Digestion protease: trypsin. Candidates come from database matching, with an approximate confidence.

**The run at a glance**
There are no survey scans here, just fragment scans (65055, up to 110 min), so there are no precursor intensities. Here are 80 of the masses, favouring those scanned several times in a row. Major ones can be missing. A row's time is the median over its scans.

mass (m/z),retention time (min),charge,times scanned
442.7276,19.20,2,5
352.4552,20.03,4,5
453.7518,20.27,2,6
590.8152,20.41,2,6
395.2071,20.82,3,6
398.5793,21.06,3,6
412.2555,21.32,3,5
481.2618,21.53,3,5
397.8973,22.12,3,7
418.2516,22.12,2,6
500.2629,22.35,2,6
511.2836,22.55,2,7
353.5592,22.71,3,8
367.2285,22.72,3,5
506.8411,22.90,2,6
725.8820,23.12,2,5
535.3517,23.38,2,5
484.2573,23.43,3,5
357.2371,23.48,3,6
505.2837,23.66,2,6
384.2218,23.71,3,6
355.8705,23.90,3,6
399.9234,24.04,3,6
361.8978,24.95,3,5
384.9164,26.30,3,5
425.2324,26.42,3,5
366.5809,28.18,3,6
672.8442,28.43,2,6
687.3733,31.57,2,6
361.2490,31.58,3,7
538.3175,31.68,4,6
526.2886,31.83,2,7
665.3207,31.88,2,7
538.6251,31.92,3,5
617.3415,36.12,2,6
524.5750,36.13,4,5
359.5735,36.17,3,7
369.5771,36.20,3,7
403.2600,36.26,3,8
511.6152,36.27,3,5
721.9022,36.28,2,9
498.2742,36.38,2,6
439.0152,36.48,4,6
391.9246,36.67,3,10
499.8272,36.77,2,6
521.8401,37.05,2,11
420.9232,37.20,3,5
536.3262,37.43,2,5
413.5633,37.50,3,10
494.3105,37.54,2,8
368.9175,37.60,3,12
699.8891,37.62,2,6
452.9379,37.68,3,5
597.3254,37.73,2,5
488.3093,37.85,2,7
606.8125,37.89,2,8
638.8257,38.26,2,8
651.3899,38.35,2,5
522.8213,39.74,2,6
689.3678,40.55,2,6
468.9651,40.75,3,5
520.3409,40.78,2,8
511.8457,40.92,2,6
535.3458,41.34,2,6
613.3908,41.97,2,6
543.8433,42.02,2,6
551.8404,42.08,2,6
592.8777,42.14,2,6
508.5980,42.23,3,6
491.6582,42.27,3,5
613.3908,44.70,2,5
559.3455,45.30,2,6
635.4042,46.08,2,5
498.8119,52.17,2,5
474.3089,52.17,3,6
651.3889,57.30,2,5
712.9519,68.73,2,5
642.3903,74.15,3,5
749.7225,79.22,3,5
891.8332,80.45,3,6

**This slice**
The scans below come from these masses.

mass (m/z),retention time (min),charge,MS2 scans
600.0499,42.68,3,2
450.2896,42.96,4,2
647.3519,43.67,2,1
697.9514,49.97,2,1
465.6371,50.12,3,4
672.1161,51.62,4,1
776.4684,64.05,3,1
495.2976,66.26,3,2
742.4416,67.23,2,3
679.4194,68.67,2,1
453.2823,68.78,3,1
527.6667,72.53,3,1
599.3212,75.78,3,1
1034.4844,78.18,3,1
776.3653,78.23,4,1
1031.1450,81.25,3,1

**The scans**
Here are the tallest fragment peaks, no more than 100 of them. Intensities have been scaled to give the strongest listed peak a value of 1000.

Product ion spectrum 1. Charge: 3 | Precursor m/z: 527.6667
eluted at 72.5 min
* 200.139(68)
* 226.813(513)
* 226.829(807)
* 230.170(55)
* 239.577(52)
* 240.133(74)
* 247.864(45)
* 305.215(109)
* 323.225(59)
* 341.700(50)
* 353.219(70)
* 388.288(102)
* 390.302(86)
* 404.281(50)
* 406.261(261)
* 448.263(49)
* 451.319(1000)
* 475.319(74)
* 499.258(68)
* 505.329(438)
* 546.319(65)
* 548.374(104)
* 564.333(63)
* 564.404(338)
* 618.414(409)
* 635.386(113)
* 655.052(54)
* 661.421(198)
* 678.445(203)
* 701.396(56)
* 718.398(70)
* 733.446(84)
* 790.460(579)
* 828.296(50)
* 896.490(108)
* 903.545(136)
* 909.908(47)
Putative peptide: (+304.21)-TVLN(+0.98)GLNLK(+304.21) (confidence 0.99)
Peaks accounted for: 451.32 is y1 | 790.46 is b5 | 505.33 is b2 | 618.41 is b3 | 564.40 is y2 | 406.26 is b1 | 678.45 is y3 | 661.42 is y3-NH3 | 903.55 is b6 | 305.22 is whole tag | 733.45 is b4

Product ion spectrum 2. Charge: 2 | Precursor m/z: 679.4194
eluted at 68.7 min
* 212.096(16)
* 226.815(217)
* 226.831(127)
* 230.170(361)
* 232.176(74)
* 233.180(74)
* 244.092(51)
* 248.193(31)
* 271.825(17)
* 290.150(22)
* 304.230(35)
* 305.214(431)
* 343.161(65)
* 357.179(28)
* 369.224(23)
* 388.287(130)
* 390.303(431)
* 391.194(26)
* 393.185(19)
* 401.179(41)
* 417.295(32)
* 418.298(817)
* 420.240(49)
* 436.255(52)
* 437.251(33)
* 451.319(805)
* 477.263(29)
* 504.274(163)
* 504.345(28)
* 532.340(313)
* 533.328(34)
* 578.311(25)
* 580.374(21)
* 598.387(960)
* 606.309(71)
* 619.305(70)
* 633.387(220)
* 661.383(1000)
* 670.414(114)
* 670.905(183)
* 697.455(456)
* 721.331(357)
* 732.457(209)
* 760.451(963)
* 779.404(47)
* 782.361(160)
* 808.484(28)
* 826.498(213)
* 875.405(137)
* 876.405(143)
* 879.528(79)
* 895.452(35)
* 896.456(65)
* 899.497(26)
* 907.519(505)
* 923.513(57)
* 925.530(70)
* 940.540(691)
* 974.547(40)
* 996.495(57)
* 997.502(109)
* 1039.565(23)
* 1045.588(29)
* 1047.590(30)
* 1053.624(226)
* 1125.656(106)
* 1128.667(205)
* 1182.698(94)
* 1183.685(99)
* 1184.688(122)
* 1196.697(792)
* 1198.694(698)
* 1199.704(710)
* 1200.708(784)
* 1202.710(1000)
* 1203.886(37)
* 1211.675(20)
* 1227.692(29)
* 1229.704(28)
Putative peptide: (+304.21)-GAVEVFK(+304.21) (confidence 0.80)
Peaks accounted for: 661.38 is b4 | 760.45 is b5 | 598.39 is y2 | 451.32 is y1 | 907.52 is b6 | 697.46 is y3 | 305.21 is whole tag | 532.34 is b3 | 633.39 is a4 | 826.50 is y4 | 732.46 is a5 | 670.91 is p-NH3(2+) | 670.41 is p-H2O(2+) | 879.53 is a6 | 504.35 is a3 | 808.48 is y4-H2O | 580.37 is y2-H2O
Probable co-eluting peptide: (+304.21)-DGEDPGYTLYDLSER [z=3] - 391.19 is y3 | 477.26 is b2 | 504.27 is y4 | 619.31 is y5 | 721.33 is b4 | 782.36 is y6 | 875.41 is b6 | 895.45 is y7 | 996.50 is y8

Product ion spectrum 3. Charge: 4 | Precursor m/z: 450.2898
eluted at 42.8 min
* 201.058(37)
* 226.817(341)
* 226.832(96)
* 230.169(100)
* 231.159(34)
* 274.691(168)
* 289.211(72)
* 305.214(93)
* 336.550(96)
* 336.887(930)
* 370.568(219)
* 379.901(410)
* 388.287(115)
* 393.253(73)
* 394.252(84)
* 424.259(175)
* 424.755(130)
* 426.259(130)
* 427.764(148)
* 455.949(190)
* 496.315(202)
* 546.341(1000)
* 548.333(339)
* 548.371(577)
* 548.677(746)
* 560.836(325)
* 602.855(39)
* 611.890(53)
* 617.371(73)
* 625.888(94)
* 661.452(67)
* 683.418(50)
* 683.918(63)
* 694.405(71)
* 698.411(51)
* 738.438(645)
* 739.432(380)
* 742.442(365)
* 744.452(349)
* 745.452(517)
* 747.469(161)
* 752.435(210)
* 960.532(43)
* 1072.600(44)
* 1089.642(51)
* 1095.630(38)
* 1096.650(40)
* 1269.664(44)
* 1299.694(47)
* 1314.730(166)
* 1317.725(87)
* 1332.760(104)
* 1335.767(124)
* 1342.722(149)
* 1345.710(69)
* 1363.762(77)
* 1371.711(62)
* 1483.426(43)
Putative peptide: (+304.21)-RK(+304.21)DELPK(+304.21) (confidence 0.80)
Peaks accounted for: 336.89 is b3(3+) | 548.37 is y2 | 379.90 is b4(3+) | 560.84 is b4-NH3(2+) | 496.32 is b3-NH3(2+) | 274.69 is y2(2+) | 625.89 is b5(2+) | 305.21 is whole tag | 617.37 is b5-NH3(2+) | 661.45 is y3 | 231.16 is b1(2+)

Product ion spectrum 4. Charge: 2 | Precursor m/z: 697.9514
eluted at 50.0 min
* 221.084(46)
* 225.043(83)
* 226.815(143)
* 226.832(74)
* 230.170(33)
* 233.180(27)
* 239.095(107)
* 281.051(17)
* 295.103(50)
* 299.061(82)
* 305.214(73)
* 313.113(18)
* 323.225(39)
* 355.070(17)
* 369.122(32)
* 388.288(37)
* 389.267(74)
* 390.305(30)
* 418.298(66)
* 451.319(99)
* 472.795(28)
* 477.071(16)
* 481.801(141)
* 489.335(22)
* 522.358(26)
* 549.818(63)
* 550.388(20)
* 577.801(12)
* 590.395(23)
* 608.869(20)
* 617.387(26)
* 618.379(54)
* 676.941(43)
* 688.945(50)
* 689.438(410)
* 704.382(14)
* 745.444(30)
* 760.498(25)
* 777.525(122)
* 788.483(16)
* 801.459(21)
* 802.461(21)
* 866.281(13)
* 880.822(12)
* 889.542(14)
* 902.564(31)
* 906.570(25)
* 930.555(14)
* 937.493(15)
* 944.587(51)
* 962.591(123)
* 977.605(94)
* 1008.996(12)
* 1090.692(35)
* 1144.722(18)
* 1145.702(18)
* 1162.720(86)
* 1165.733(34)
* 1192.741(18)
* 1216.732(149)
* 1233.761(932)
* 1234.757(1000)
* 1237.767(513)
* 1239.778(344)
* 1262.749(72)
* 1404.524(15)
Putative peptide: (+304.21)-LAEGIRK(+304.21) (confidence 0.90)
Peaks accounted for: 689.44 is p-NH3(2+) | 777.53 is y4 | 451.32 is y1 | 977.61 is y6 | 389.27 is y4(2+) | 305.21 is whole tag | 418.30 is b1 | 618.38 is b3 | 944.59 is b6 | 688.95 is p-H2O(2+) | 390.31 is a1 | 472.80 is b6(2+) | 760.50 is y4-NH3 | 906.57 is y5 | 489.34 is b2 | 788.48 is b5 | 889.54 is y5-NH3

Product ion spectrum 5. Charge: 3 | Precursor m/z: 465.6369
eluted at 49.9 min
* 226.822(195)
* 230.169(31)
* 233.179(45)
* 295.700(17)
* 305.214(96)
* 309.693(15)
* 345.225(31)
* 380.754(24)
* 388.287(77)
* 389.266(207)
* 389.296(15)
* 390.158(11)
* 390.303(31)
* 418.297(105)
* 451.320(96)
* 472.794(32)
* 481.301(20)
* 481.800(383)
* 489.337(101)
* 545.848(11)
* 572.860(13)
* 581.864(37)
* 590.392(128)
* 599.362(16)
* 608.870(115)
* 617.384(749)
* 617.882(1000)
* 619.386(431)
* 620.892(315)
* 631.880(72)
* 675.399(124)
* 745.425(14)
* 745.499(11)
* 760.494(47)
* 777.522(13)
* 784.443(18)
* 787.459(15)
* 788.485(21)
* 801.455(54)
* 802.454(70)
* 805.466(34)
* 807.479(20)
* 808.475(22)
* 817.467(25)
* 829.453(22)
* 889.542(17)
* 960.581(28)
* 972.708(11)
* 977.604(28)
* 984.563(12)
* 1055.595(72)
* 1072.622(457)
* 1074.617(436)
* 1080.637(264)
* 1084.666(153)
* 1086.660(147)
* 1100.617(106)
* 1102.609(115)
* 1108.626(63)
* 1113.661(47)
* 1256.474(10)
Same neutral mass as scan 4, in a different charge state and at about the same time. Recurring here: scan 4's b1, b2, b5, b6(2+), y1, y4, y4(2+) and y6.
Putative peptide: (+304.21)-LAEGIRK(+304.21) (confidence 0.90)
Peaks accounted for: 389.27 is y4(2+) | 675.40 is b4 | 418.30 is b1 | 489.34 is b2 | 305.21 is whole tag | 451.32 is y1 | 760.49 is y4-NH3 | 472.79 is b6(2+) | 390.30 is a1 | 977.60 is y6 | 960.58 is y6-NH3 | 380.75 is y4-NH3(2+) | 788.49 is b5 | 295.70 is y2-NH3(2+) | 889.54 is y5-NH3 | 777.52 is y4

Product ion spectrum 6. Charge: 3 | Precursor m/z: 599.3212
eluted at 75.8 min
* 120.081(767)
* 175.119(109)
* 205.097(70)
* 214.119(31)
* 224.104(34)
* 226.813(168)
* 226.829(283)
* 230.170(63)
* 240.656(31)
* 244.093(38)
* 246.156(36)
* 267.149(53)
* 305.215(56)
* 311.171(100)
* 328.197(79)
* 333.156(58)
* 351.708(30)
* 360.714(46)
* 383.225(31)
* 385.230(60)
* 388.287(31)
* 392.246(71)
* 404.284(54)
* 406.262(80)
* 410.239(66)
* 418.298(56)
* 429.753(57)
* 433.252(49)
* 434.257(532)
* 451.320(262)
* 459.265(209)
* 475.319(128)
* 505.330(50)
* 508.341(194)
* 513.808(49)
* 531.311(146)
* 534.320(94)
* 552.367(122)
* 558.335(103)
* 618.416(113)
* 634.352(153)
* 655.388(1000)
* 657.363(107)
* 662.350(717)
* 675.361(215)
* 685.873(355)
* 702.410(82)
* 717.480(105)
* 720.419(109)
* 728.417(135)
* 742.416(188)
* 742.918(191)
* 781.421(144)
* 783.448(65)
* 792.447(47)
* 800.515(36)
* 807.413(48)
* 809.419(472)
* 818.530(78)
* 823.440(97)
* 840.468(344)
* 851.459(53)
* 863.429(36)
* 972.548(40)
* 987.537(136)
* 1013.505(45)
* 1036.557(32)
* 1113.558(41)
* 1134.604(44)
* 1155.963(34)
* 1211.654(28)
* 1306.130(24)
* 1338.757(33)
Putative peptide: (+304.21)-EPMFFGQPVNVAR (confidence 0.99)
Peaks accounted for: 655.39 is y6 | 120.08 is F immonium | 662.35 is b3 | 434.26 is b1 | 809.42 is b4 | 840.47 is y8 | 459.27 is y4 | 634.35 is a3 | 531.31 is b2 | 781.42 is a4 | 987.54 is y9 | 175.12 is y1 | 558.34 is y5 | 311.17 is internal PVN | 823.44 is y8-NH3 | 406.26 is a1 | 328.20 is y6(2+) | 205.10 is internal FG | 410.24 is internal PVNV | 783.45 is y7 | 333.16 is internal FGQ | 305.22 is whole tag | 1013.51 is b6 | 1134.60 is y10 | 246.16 is y2 | 214.12 is internal VN

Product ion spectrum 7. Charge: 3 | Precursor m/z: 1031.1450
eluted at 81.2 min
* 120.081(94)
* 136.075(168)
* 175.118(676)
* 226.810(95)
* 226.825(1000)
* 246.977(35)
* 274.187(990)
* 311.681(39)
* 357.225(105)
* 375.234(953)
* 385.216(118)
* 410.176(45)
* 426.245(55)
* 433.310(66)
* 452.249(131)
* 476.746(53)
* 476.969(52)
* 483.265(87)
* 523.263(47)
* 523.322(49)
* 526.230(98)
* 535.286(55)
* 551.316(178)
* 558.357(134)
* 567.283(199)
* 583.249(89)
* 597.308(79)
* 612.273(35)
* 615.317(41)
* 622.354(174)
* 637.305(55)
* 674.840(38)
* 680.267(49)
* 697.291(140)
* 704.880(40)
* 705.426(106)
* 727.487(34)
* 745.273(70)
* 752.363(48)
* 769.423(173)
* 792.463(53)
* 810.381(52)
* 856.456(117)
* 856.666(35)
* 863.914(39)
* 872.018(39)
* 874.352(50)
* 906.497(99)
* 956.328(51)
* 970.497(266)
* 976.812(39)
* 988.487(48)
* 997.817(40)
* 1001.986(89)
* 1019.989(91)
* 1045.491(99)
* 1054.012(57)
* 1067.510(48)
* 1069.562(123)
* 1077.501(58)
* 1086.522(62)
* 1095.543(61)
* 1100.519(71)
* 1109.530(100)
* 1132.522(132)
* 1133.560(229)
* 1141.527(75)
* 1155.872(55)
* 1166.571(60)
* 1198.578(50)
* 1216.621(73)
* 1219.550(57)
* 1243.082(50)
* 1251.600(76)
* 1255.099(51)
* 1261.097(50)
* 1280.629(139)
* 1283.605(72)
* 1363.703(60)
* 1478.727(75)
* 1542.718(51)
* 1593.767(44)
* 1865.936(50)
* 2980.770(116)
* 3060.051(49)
Putative peptide: (+304.21)-M(+15.99)VAFSNYFFDTTQGHSQINGC(+47.98)TVR (confidence 0.90)
Peaks accounted for: 274.19 is y2 | 375.23 is y3 | 175.12 is y1 | 970.50 is b6 | 1133.56 is b7 | 551.32 is b2 | 622.35 is b3 | 769.42 is b4 | 136.08 is Y immonium | 697.29 is y6 | 1280.63 is b8 | 558.36 is b3-CH4SO | 1132.52 is b17-H2O(2+) | 452.25 is b1 | 1069.56 is b7-CH4SO | 856.46 is b5 | 705.43 is b4-CH4SO | 357.23 is y3-H2O | 906.50 is b6-CH4SO | 526.23 is y4 | 120.08 is F immonium | 583.25 is y5 | 1478.73 is b10-CH4SO | 1141.53 is b17(2+) | 1283.61 is b20(2+) | 1363.70 is b9-CH4SO | 1077.50 is b16(2+) | 1219.55 is y11 | 810.38 is y7 | 1542.72 is b10 | 1255.10 is b19(2+) | 680.27 is y6-NH3 | 523.32 is a2 | 410.18 is internal QGHS

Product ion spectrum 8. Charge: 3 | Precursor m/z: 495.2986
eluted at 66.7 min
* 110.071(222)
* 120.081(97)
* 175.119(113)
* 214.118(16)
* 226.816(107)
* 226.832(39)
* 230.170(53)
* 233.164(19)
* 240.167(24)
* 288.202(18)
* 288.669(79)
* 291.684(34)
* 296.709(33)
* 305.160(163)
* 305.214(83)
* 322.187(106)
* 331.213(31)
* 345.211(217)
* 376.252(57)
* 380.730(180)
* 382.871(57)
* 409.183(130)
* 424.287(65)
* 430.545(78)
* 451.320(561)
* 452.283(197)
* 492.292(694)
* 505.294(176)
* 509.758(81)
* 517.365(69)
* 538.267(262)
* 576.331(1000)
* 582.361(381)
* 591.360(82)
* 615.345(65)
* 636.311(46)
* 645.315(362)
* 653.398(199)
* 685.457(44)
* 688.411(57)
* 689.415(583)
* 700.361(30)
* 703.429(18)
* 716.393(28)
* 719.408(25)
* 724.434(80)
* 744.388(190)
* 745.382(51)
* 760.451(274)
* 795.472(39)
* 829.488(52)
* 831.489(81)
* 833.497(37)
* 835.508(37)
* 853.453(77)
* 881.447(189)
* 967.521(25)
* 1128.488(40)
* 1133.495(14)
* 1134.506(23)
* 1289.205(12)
Putative peptide: (+304.21)-AEAIAAAMK(+304.21) (confidence 0.99)
Peaks accounted for: 576.33 is b3 | 689.42 is b4 | 451.32 is y1 | 582.36 is y2 | 760.45 is b5 | 653.40 is y3 | 505.29 is b2 | 305.21 is whole tag | 831.49 is b6 | 724.43 is y4 | 376.25 is b1 | 795.47 is y5 | 291.68 is y2(2+) | 214.12 is internal AAA
Probable co-eluting peptide: (+304.21)-FYEHHGVDPVGIFR [z=4] - 175.12 is y1 | 322.19 is y2 | 492.29 is y4 | 591.36 is y5 | 615.35 is b2 | 688.41 is y6 | 744.39 is b3 | 881.45 is b4

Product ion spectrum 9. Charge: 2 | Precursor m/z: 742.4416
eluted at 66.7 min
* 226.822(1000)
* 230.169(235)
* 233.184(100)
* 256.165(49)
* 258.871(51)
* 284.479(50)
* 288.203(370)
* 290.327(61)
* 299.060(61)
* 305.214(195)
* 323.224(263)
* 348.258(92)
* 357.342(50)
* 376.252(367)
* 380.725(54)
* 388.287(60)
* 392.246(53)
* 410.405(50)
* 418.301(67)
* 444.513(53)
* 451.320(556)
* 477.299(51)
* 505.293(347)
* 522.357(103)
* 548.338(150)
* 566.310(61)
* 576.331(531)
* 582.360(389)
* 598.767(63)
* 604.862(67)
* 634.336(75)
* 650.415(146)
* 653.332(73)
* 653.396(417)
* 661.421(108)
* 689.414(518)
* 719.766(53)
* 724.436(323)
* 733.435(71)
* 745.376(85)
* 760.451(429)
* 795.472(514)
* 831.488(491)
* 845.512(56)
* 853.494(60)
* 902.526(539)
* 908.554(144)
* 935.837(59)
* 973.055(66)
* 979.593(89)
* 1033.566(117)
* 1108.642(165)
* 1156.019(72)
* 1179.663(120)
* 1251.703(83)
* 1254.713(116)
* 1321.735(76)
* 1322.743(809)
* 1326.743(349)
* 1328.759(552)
The same neutral mass as scan 8, at another charge and at about the same time. Shared peaks include that scan's b4, b5, b6, y1, y2, y3, y4 and y5.
Putative peptide: (+304.21)-AEAIAAAMK(+304.21) (confidence 0.99)
Peaks accounted for: 451.32 is y1 | 902.53 is b7 | 576.33 is b3 | 689.41 is b4 | 795.47 is y5 | 831.49 is b6 | 760.45 is b5 | 653.40 is y3 | 582.36 is y2 | 376.25 is b1 | 505.29 is b2 | 724.44 is y4 | 305.21 is whole tag | 1108.64 is y8 | 548.34 is a3 | 908.55 is y6 | 1033.57 is b8 | 661.42 is a4 | 348.26 is a1 | 979.59 is y7 | 733.44 is p-H2O(2+) | 477.30 is a2 | 256.17 is internal AIA

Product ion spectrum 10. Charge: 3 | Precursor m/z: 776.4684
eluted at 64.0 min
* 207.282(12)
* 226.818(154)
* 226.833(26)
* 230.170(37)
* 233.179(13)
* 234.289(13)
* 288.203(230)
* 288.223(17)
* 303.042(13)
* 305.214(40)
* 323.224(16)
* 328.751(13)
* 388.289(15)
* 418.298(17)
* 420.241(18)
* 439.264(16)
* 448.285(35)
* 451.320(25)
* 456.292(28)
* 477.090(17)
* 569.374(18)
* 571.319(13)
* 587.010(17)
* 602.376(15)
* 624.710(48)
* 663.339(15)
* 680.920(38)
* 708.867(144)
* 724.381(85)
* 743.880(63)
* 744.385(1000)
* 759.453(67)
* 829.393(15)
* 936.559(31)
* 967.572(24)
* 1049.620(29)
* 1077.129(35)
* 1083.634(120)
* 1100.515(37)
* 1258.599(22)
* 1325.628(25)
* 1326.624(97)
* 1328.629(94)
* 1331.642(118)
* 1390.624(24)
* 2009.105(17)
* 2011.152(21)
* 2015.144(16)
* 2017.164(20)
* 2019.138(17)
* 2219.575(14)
Putative peptide: (+304.21)-DK(+304.21)DK(+304.21)EVMLPLAR (confidence 0.90)
Peaks accounted for: 305.21 is whole tag | 680.92 is y9(2+) | 1077.13 is b11(2+) | 936.56 is b8(2+) | 456.29 is y4 | 967.57 is b3 | 569.37 is y5 | 420.24 is b1 | 439.26 is y4-NH3

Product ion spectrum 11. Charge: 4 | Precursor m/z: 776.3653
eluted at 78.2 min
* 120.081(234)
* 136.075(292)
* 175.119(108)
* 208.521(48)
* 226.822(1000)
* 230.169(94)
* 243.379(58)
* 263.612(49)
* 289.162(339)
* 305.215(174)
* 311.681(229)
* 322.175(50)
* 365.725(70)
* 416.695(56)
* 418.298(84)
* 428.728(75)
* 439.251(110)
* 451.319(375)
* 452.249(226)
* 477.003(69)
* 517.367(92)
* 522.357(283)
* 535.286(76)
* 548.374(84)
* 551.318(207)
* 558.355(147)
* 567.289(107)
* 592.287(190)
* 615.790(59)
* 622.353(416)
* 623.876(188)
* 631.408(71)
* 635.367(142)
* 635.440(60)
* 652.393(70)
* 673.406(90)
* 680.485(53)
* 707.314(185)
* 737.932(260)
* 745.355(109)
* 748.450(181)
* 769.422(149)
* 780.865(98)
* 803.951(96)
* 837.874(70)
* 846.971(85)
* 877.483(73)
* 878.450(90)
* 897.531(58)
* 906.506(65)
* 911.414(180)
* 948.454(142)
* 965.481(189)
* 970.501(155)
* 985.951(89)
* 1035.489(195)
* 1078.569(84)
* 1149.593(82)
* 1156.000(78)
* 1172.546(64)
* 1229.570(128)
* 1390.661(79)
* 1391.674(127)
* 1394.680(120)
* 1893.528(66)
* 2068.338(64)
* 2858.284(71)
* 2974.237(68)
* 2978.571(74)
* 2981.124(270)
Putative peptide: (+304.21)-M(+15.99)VAFSNYFFDTTQGHSQIN(+0.98)GC(+57.02)TVR isolated at M+1 (confidence 0.80)
Peaks accounted for: 622.35 is b3 | 136.08 is Y immonium | 120.08 is F immonium | 452.25 is b1 | 551.32 is b2 | 1035.49 is y9 | 592.29 is y5 | 707.31 is y6 | 911.41 is y16(2+) | 305.22 is whole tag | 970.50 is b6 | 769.42 is b4 | 558.36 is b3-CH4SO | 948.45 is y8 | 1229.57 is y11 | 175.12 is y1 | 837.87 is y15(2+) | 906.51 is b6-CH4SO | 1172.55 is y10

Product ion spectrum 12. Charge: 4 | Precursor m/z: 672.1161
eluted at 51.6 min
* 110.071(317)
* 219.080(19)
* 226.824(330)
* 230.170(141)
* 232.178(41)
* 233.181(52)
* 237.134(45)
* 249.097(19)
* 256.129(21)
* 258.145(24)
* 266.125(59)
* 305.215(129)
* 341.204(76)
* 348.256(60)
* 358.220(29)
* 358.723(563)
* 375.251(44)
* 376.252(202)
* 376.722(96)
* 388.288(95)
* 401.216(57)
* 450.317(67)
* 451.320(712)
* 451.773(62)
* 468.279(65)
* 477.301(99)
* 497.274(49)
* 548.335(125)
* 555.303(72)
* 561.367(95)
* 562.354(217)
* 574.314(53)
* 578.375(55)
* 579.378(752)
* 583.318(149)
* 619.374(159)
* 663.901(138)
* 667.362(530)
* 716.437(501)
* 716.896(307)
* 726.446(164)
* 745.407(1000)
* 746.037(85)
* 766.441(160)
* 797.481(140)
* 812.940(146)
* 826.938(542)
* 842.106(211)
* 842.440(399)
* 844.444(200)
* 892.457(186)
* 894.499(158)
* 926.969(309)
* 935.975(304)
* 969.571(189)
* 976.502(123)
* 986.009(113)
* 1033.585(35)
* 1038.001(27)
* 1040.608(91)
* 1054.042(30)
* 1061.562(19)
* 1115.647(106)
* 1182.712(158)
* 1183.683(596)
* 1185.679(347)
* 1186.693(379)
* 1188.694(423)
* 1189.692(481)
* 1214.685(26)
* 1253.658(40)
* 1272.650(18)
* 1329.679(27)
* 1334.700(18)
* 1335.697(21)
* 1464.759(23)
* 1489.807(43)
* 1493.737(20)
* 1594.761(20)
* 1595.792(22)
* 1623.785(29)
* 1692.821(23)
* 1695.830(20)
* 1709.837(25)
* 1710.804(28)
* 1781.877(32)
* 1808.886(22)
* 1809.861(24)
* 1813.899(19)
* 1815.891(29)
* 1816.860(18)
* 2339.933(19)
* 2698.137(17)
Putative peptide: (+304.21)-YAGRPASASPAVGYMSVHQK(+304.21) (confidence 0.99)
Peaks accounted for: 745.41 is b13(2+) | 579.38 is y2 | 451.32 is y1 | 358.72 is y3(2+) | 826.94 is b14(2+) | 667.36 is b11(2+) | 716.44 is y3 | 110.07 is H immonium | 926.97 is b16-H2O(2+) | 716.90 is b12(2+) | 935.98 is b16(2+) | 562.35 is y2-NH3 | 892.46 is b15(2+) | 583.32 is b9(2+) | 305.22 is whole tag | 976.50 is b17-H2O(2+) | 376.72 is b4(2+) | 561.37 is y2-H2O | 468.28 is b1 | 451.77 is y5(2+) | 266.13 is internal HQ | 574.31 is b9-H2O(2+) | 237.13 is internal VH | 1489.81 is b13 | 1253.66 is y8 | 1033.59 is y6 | 1054.04 is b18(2+) | 256.13 is internal PAS | 1335.70 is y9-NH3 | 219.08 is internal MS | 1061.56 is b8-NH3

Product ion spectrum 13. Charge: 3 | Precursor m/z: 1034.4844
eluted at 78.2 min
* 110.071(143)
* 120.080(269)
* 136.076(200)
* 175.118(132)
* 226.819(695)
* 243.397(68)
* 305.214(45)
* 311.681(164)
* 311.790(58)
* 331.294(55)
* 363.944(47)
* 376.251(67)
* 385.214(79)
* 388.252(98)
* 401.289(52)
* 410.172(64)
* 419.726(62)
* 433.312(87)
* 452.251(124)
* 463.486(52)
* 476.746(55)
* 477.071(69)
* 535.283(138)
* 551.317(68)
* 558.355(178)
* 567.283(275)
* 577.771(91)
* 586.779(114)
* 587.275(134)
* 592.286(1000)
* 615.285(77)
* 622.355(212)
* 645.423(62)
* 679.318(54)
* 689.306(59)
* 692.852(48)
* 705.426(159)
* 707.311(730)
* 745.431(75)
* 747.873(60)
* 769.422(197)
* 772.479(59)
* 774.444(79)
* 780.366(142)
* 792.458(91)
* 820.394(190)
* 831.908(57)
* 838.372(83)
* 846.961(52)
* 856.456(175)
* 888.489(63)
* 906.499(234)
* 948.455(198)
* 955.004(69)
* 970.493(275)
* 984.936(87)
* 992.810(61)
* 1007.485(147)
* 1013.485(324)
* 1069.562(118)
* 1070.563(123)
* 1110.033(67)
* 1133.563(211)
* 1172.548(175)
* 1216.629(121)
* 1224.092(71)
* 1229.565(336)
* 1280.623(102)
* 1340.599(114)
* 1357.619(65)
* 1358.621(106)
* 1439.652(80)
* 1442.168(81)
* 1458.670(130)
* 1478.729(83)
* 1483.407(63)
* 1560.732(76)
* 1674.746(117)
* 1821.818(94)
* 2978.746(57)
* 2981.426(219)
Relative to scan 7, this peptide measures about 10.02 Da heavier. The peaks in common include that scan's b2, b3, b4, b5, b6, b7, b8 and y1. Moved by the same mass: scan 7's y6 to 707.31, y7 to 820.39, y11 to 1229.57.
Putative peptide: (+304.21)-M(+15.99)VAFSNYFFDTTQGHSQIN(+0.98)GC(+57.02)TVR (confidence 0.99)
Peaks accounted for: 592.29 is y5 | 707.31 is y6 | 1229.57 is y11 | 970.49 is b6 | 120.08 is F immonium | 906.50 is b6-CH4SO | 622.36 is b3 | 1133.56 is b7 | 136.08 is Y immonium | 948.46 is y8 | 769.42 is b4 | 820.39 is y7 | 558.36 is b3-CH4SO | 856.46 is b5 | 1172.55 is y10 | 705.43 is b4-CH4SO | 110.07 is H immonium | 780.37 is y14(2+) | 587.28 is y10(2+) M+1 | 175.12 is y1 | 1458.67 is y13 | 452.25 is b1 | 1070.56 is b7-CH4SO M+1 | 1216.63 is b8-CH4SO | 1069.56 is b7-CH4SO | 1674.75 is y15 | 586.78 is y10(2+) | 1340.60 is y12-NH3 | 1358.62 is y12 M+1 | 1280.62 is b8 | 1821.82 is y16 | 577.77 is y10-H2O(2+) | 792.46 is b5-CH4SO | 984.94 is y17(2+) | 1478.73 is b10-CH4SO | 615.29 is y11(2+) | 551.32 is b2 | 1357.62 is y12 | 410.17 is internal FFD | 689.31 is y6-H2O | 679.32 is y12(2+) | 305.21 is whole tag

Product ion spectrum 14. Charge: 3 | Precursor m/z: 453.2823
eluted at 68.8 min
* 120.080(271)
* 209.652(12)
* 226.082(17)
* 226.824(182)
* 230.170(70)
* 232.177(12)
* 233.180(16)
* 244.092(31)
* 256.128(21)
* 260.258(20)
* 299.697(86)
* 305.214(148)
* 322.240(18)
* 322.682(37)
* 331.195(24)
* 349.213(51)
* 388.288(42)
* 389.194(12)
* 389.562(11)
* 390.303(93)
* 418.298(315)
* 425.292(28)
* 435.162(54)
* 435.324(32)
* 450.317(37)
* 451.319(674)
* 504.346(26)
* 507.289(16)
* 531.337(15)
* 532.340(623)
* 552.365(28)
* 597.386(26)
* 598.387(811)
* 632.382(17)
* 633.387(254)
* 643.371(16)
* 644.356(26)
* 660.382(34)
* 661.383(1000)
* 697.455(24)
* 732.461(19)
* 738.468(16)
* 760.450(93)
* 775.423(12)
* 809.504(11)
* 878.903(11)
Putative peptide: (+304.21)-GAVEVFK(+304.21) (confidence 0.90)
Peaks accounted for: 661.38 is b4 | 598.39 is y2 | 451.32 is y1 | 532.34 is b3 | 120.08 is F immonium | 633.39 is a4 | 305.21 is whole tag | 760.45 is b5 | 299.70 is y2(2+) | 504.35 is a3 | 697.46 is y3 | 732.46 is a5 | 643.37 is b4-H2O

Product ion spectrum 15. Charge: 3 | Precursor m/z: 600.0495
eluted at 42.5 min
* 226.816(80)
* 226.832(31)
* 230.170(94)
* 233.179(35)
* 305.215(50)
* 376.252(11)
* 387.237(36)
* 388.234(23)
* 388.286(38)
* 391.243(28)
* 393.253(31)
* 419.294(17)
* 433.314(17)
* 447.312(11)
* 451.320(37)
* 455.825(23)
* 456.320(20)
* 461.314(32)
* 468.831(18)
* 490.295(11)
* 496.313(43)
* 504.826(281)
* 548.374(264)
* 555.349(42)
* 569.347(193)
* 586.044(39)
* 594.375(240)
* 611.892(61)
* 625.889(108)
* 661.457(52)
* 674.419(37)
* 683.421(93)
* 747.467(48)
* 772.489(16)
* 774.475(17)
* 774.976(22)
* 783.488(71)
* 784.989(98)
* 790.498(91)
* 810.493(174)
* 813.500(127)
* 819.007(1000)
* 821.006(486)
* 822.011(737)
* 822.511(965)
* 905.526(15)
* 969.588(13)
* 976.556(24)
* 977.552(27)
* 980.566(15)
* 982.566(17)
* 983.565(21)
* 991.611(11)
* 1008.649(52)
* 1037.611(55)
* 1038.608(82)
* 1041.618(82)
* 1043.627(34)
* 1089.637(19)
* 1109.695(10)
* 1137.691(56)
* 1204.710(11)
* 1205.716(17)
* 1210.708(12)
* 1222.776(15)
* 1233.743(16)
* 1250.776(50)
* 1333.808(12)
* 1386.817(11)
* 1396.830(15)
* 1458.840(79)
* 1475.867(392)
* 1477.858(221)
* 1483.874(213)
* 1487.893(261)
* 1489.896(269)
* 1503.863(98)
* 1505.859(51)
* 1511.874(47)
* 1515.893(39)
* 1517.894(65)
Putative peptide: (+304.21)-RK(+304.21)DELPK(+304.21) (confidence 0.99)
Peaks accounted for: 504.83 is b3(2+) | 548.37 is y2 | 594.38 is p-NH3(3+) | 569.35 is b4(2+) | 625.89 is b5(2+) | 790.50 is y4 | 1137.69 is b4 | 1008.65 is b3 | 661.46 is y3 | 1250.78 is b5 | 305.22 is whole tag | 496.31 is b3-NH3(2+) | 451.32 is y1 | 674.42 is b6(2+) | 387.24 is y4-NH3(2+) | 461.31 is b1 | 772.49 is y4-H2O | 1233.74 is b5-NH3 | 1222.78 is a5 | 905.53 is y5 | 991.61 is b3-NH3 | 447.31 is b2(2+) | 1109.70 is a4

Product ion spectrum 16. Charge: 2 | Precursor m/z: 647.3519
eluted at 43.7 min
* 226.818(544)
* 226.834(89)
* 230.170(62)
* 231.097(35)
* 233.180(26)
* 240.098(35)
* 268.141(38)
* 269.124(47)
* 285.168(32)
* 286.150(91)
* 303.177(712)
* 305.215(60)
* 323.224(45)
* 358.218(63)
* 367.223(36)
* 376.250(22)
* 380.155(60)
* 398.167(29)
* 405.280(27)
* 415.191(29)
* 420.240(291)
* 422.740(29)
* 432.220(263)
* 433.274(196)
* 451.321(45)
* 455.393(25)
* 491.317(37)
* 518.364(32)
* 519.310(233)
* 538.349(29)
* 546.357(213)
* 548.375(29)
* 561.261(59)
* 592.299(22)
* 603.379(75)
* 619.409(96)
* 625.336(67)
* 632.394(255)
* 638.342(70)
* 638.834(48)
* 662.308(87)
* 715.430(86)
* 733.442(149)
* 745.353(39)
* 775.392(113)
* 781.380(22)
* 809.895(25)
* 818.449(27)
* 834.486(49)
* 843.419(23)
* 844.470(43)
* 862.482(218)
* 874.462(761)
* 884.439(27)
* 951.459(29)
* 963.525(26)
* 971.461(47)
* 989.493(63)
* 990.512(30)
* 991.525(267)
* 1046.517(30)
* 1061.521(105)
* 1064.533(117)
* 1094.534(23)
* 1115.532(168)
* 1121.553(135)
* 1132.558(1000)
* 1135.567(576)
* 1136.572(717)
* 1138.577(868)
Putative peptide: (+304.21)-DVLTEEQR (confidence 0.99)
Peaks accounted for: 874.46 is y7 | 303.18 is y2 | 420.24 is b1 | 991.53 is b6 | 432.22 is y3 | 632.39 is b3 | 519.31 is b2 | 862.48 is b5 | 733.44 is b4 | 775.39 is y6 | 286.15 is y2-NH3 | 662.31 is y5 | 715.43 is b4-H2O | 638.34 is p-H2O(2+) | 305.22 is whole tag | 561.26 is y4 | 834.49 is a5 | 638.83 is p-NH3(2+) | 844.47 is b5-H2O | 491.32 is a2 | 285.17 is y2-H2O | 415.19 is y3-NH3 | 963.53 is a6

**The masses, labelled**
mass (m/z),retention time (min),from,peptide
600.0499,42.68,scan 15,(+304.21)-RK(+304.21)DELPK(+304.21)
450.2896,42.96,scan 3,(+304.21)-RK(+304.21)DELPK(+304.21) (uncertain)
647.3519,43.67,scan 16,(+304.21)-DVLTEEQR
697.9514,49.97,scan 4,(+304.21)-LAEGIRK(+304.21)
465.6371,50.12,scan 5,(+304.21)-LAEGIRK(+304.21)
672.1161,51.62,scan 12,(+304.21)-YAGRPASASPAVGYMSVHQK(+304.21)
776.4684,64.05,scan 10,(+304.21)-DK(+304.21)DK(+304.21)EVMLPLAR
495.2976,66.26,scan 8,(+304.21)-AEAIAAAMK(+304.21)
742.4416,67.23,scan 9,(+304.21)-AEAIAAAMK(+304.21)
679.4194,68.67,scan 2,(+304.21)-GAVEVFK(+304.21) (uncertain)
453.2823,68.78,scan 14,(+304.21)-GAVEVFK(+304.21)
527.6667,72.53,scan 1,(+304.21)-TVLN(+0.98)GLNLK(+304.21)
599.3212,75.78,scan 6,(+304.21)-EPMFFGQPVNVAR
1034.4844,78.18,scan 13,(+304.21)-M(+15.99)VAFSNYFFDTTQGHSQIN(+0.98)GC(+57.02)TVR
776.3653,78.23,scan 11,(+304.21)-M(+15.99)VAFSNYFFDTTQGHSQIN(+0.98)GC(+57.02)TVR isolated at M+1 (uncertain)
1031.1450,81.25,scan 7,(+304.21)-M(+15.99)VAFSNYFFDTTQGHSQINGC(+47.98)TVR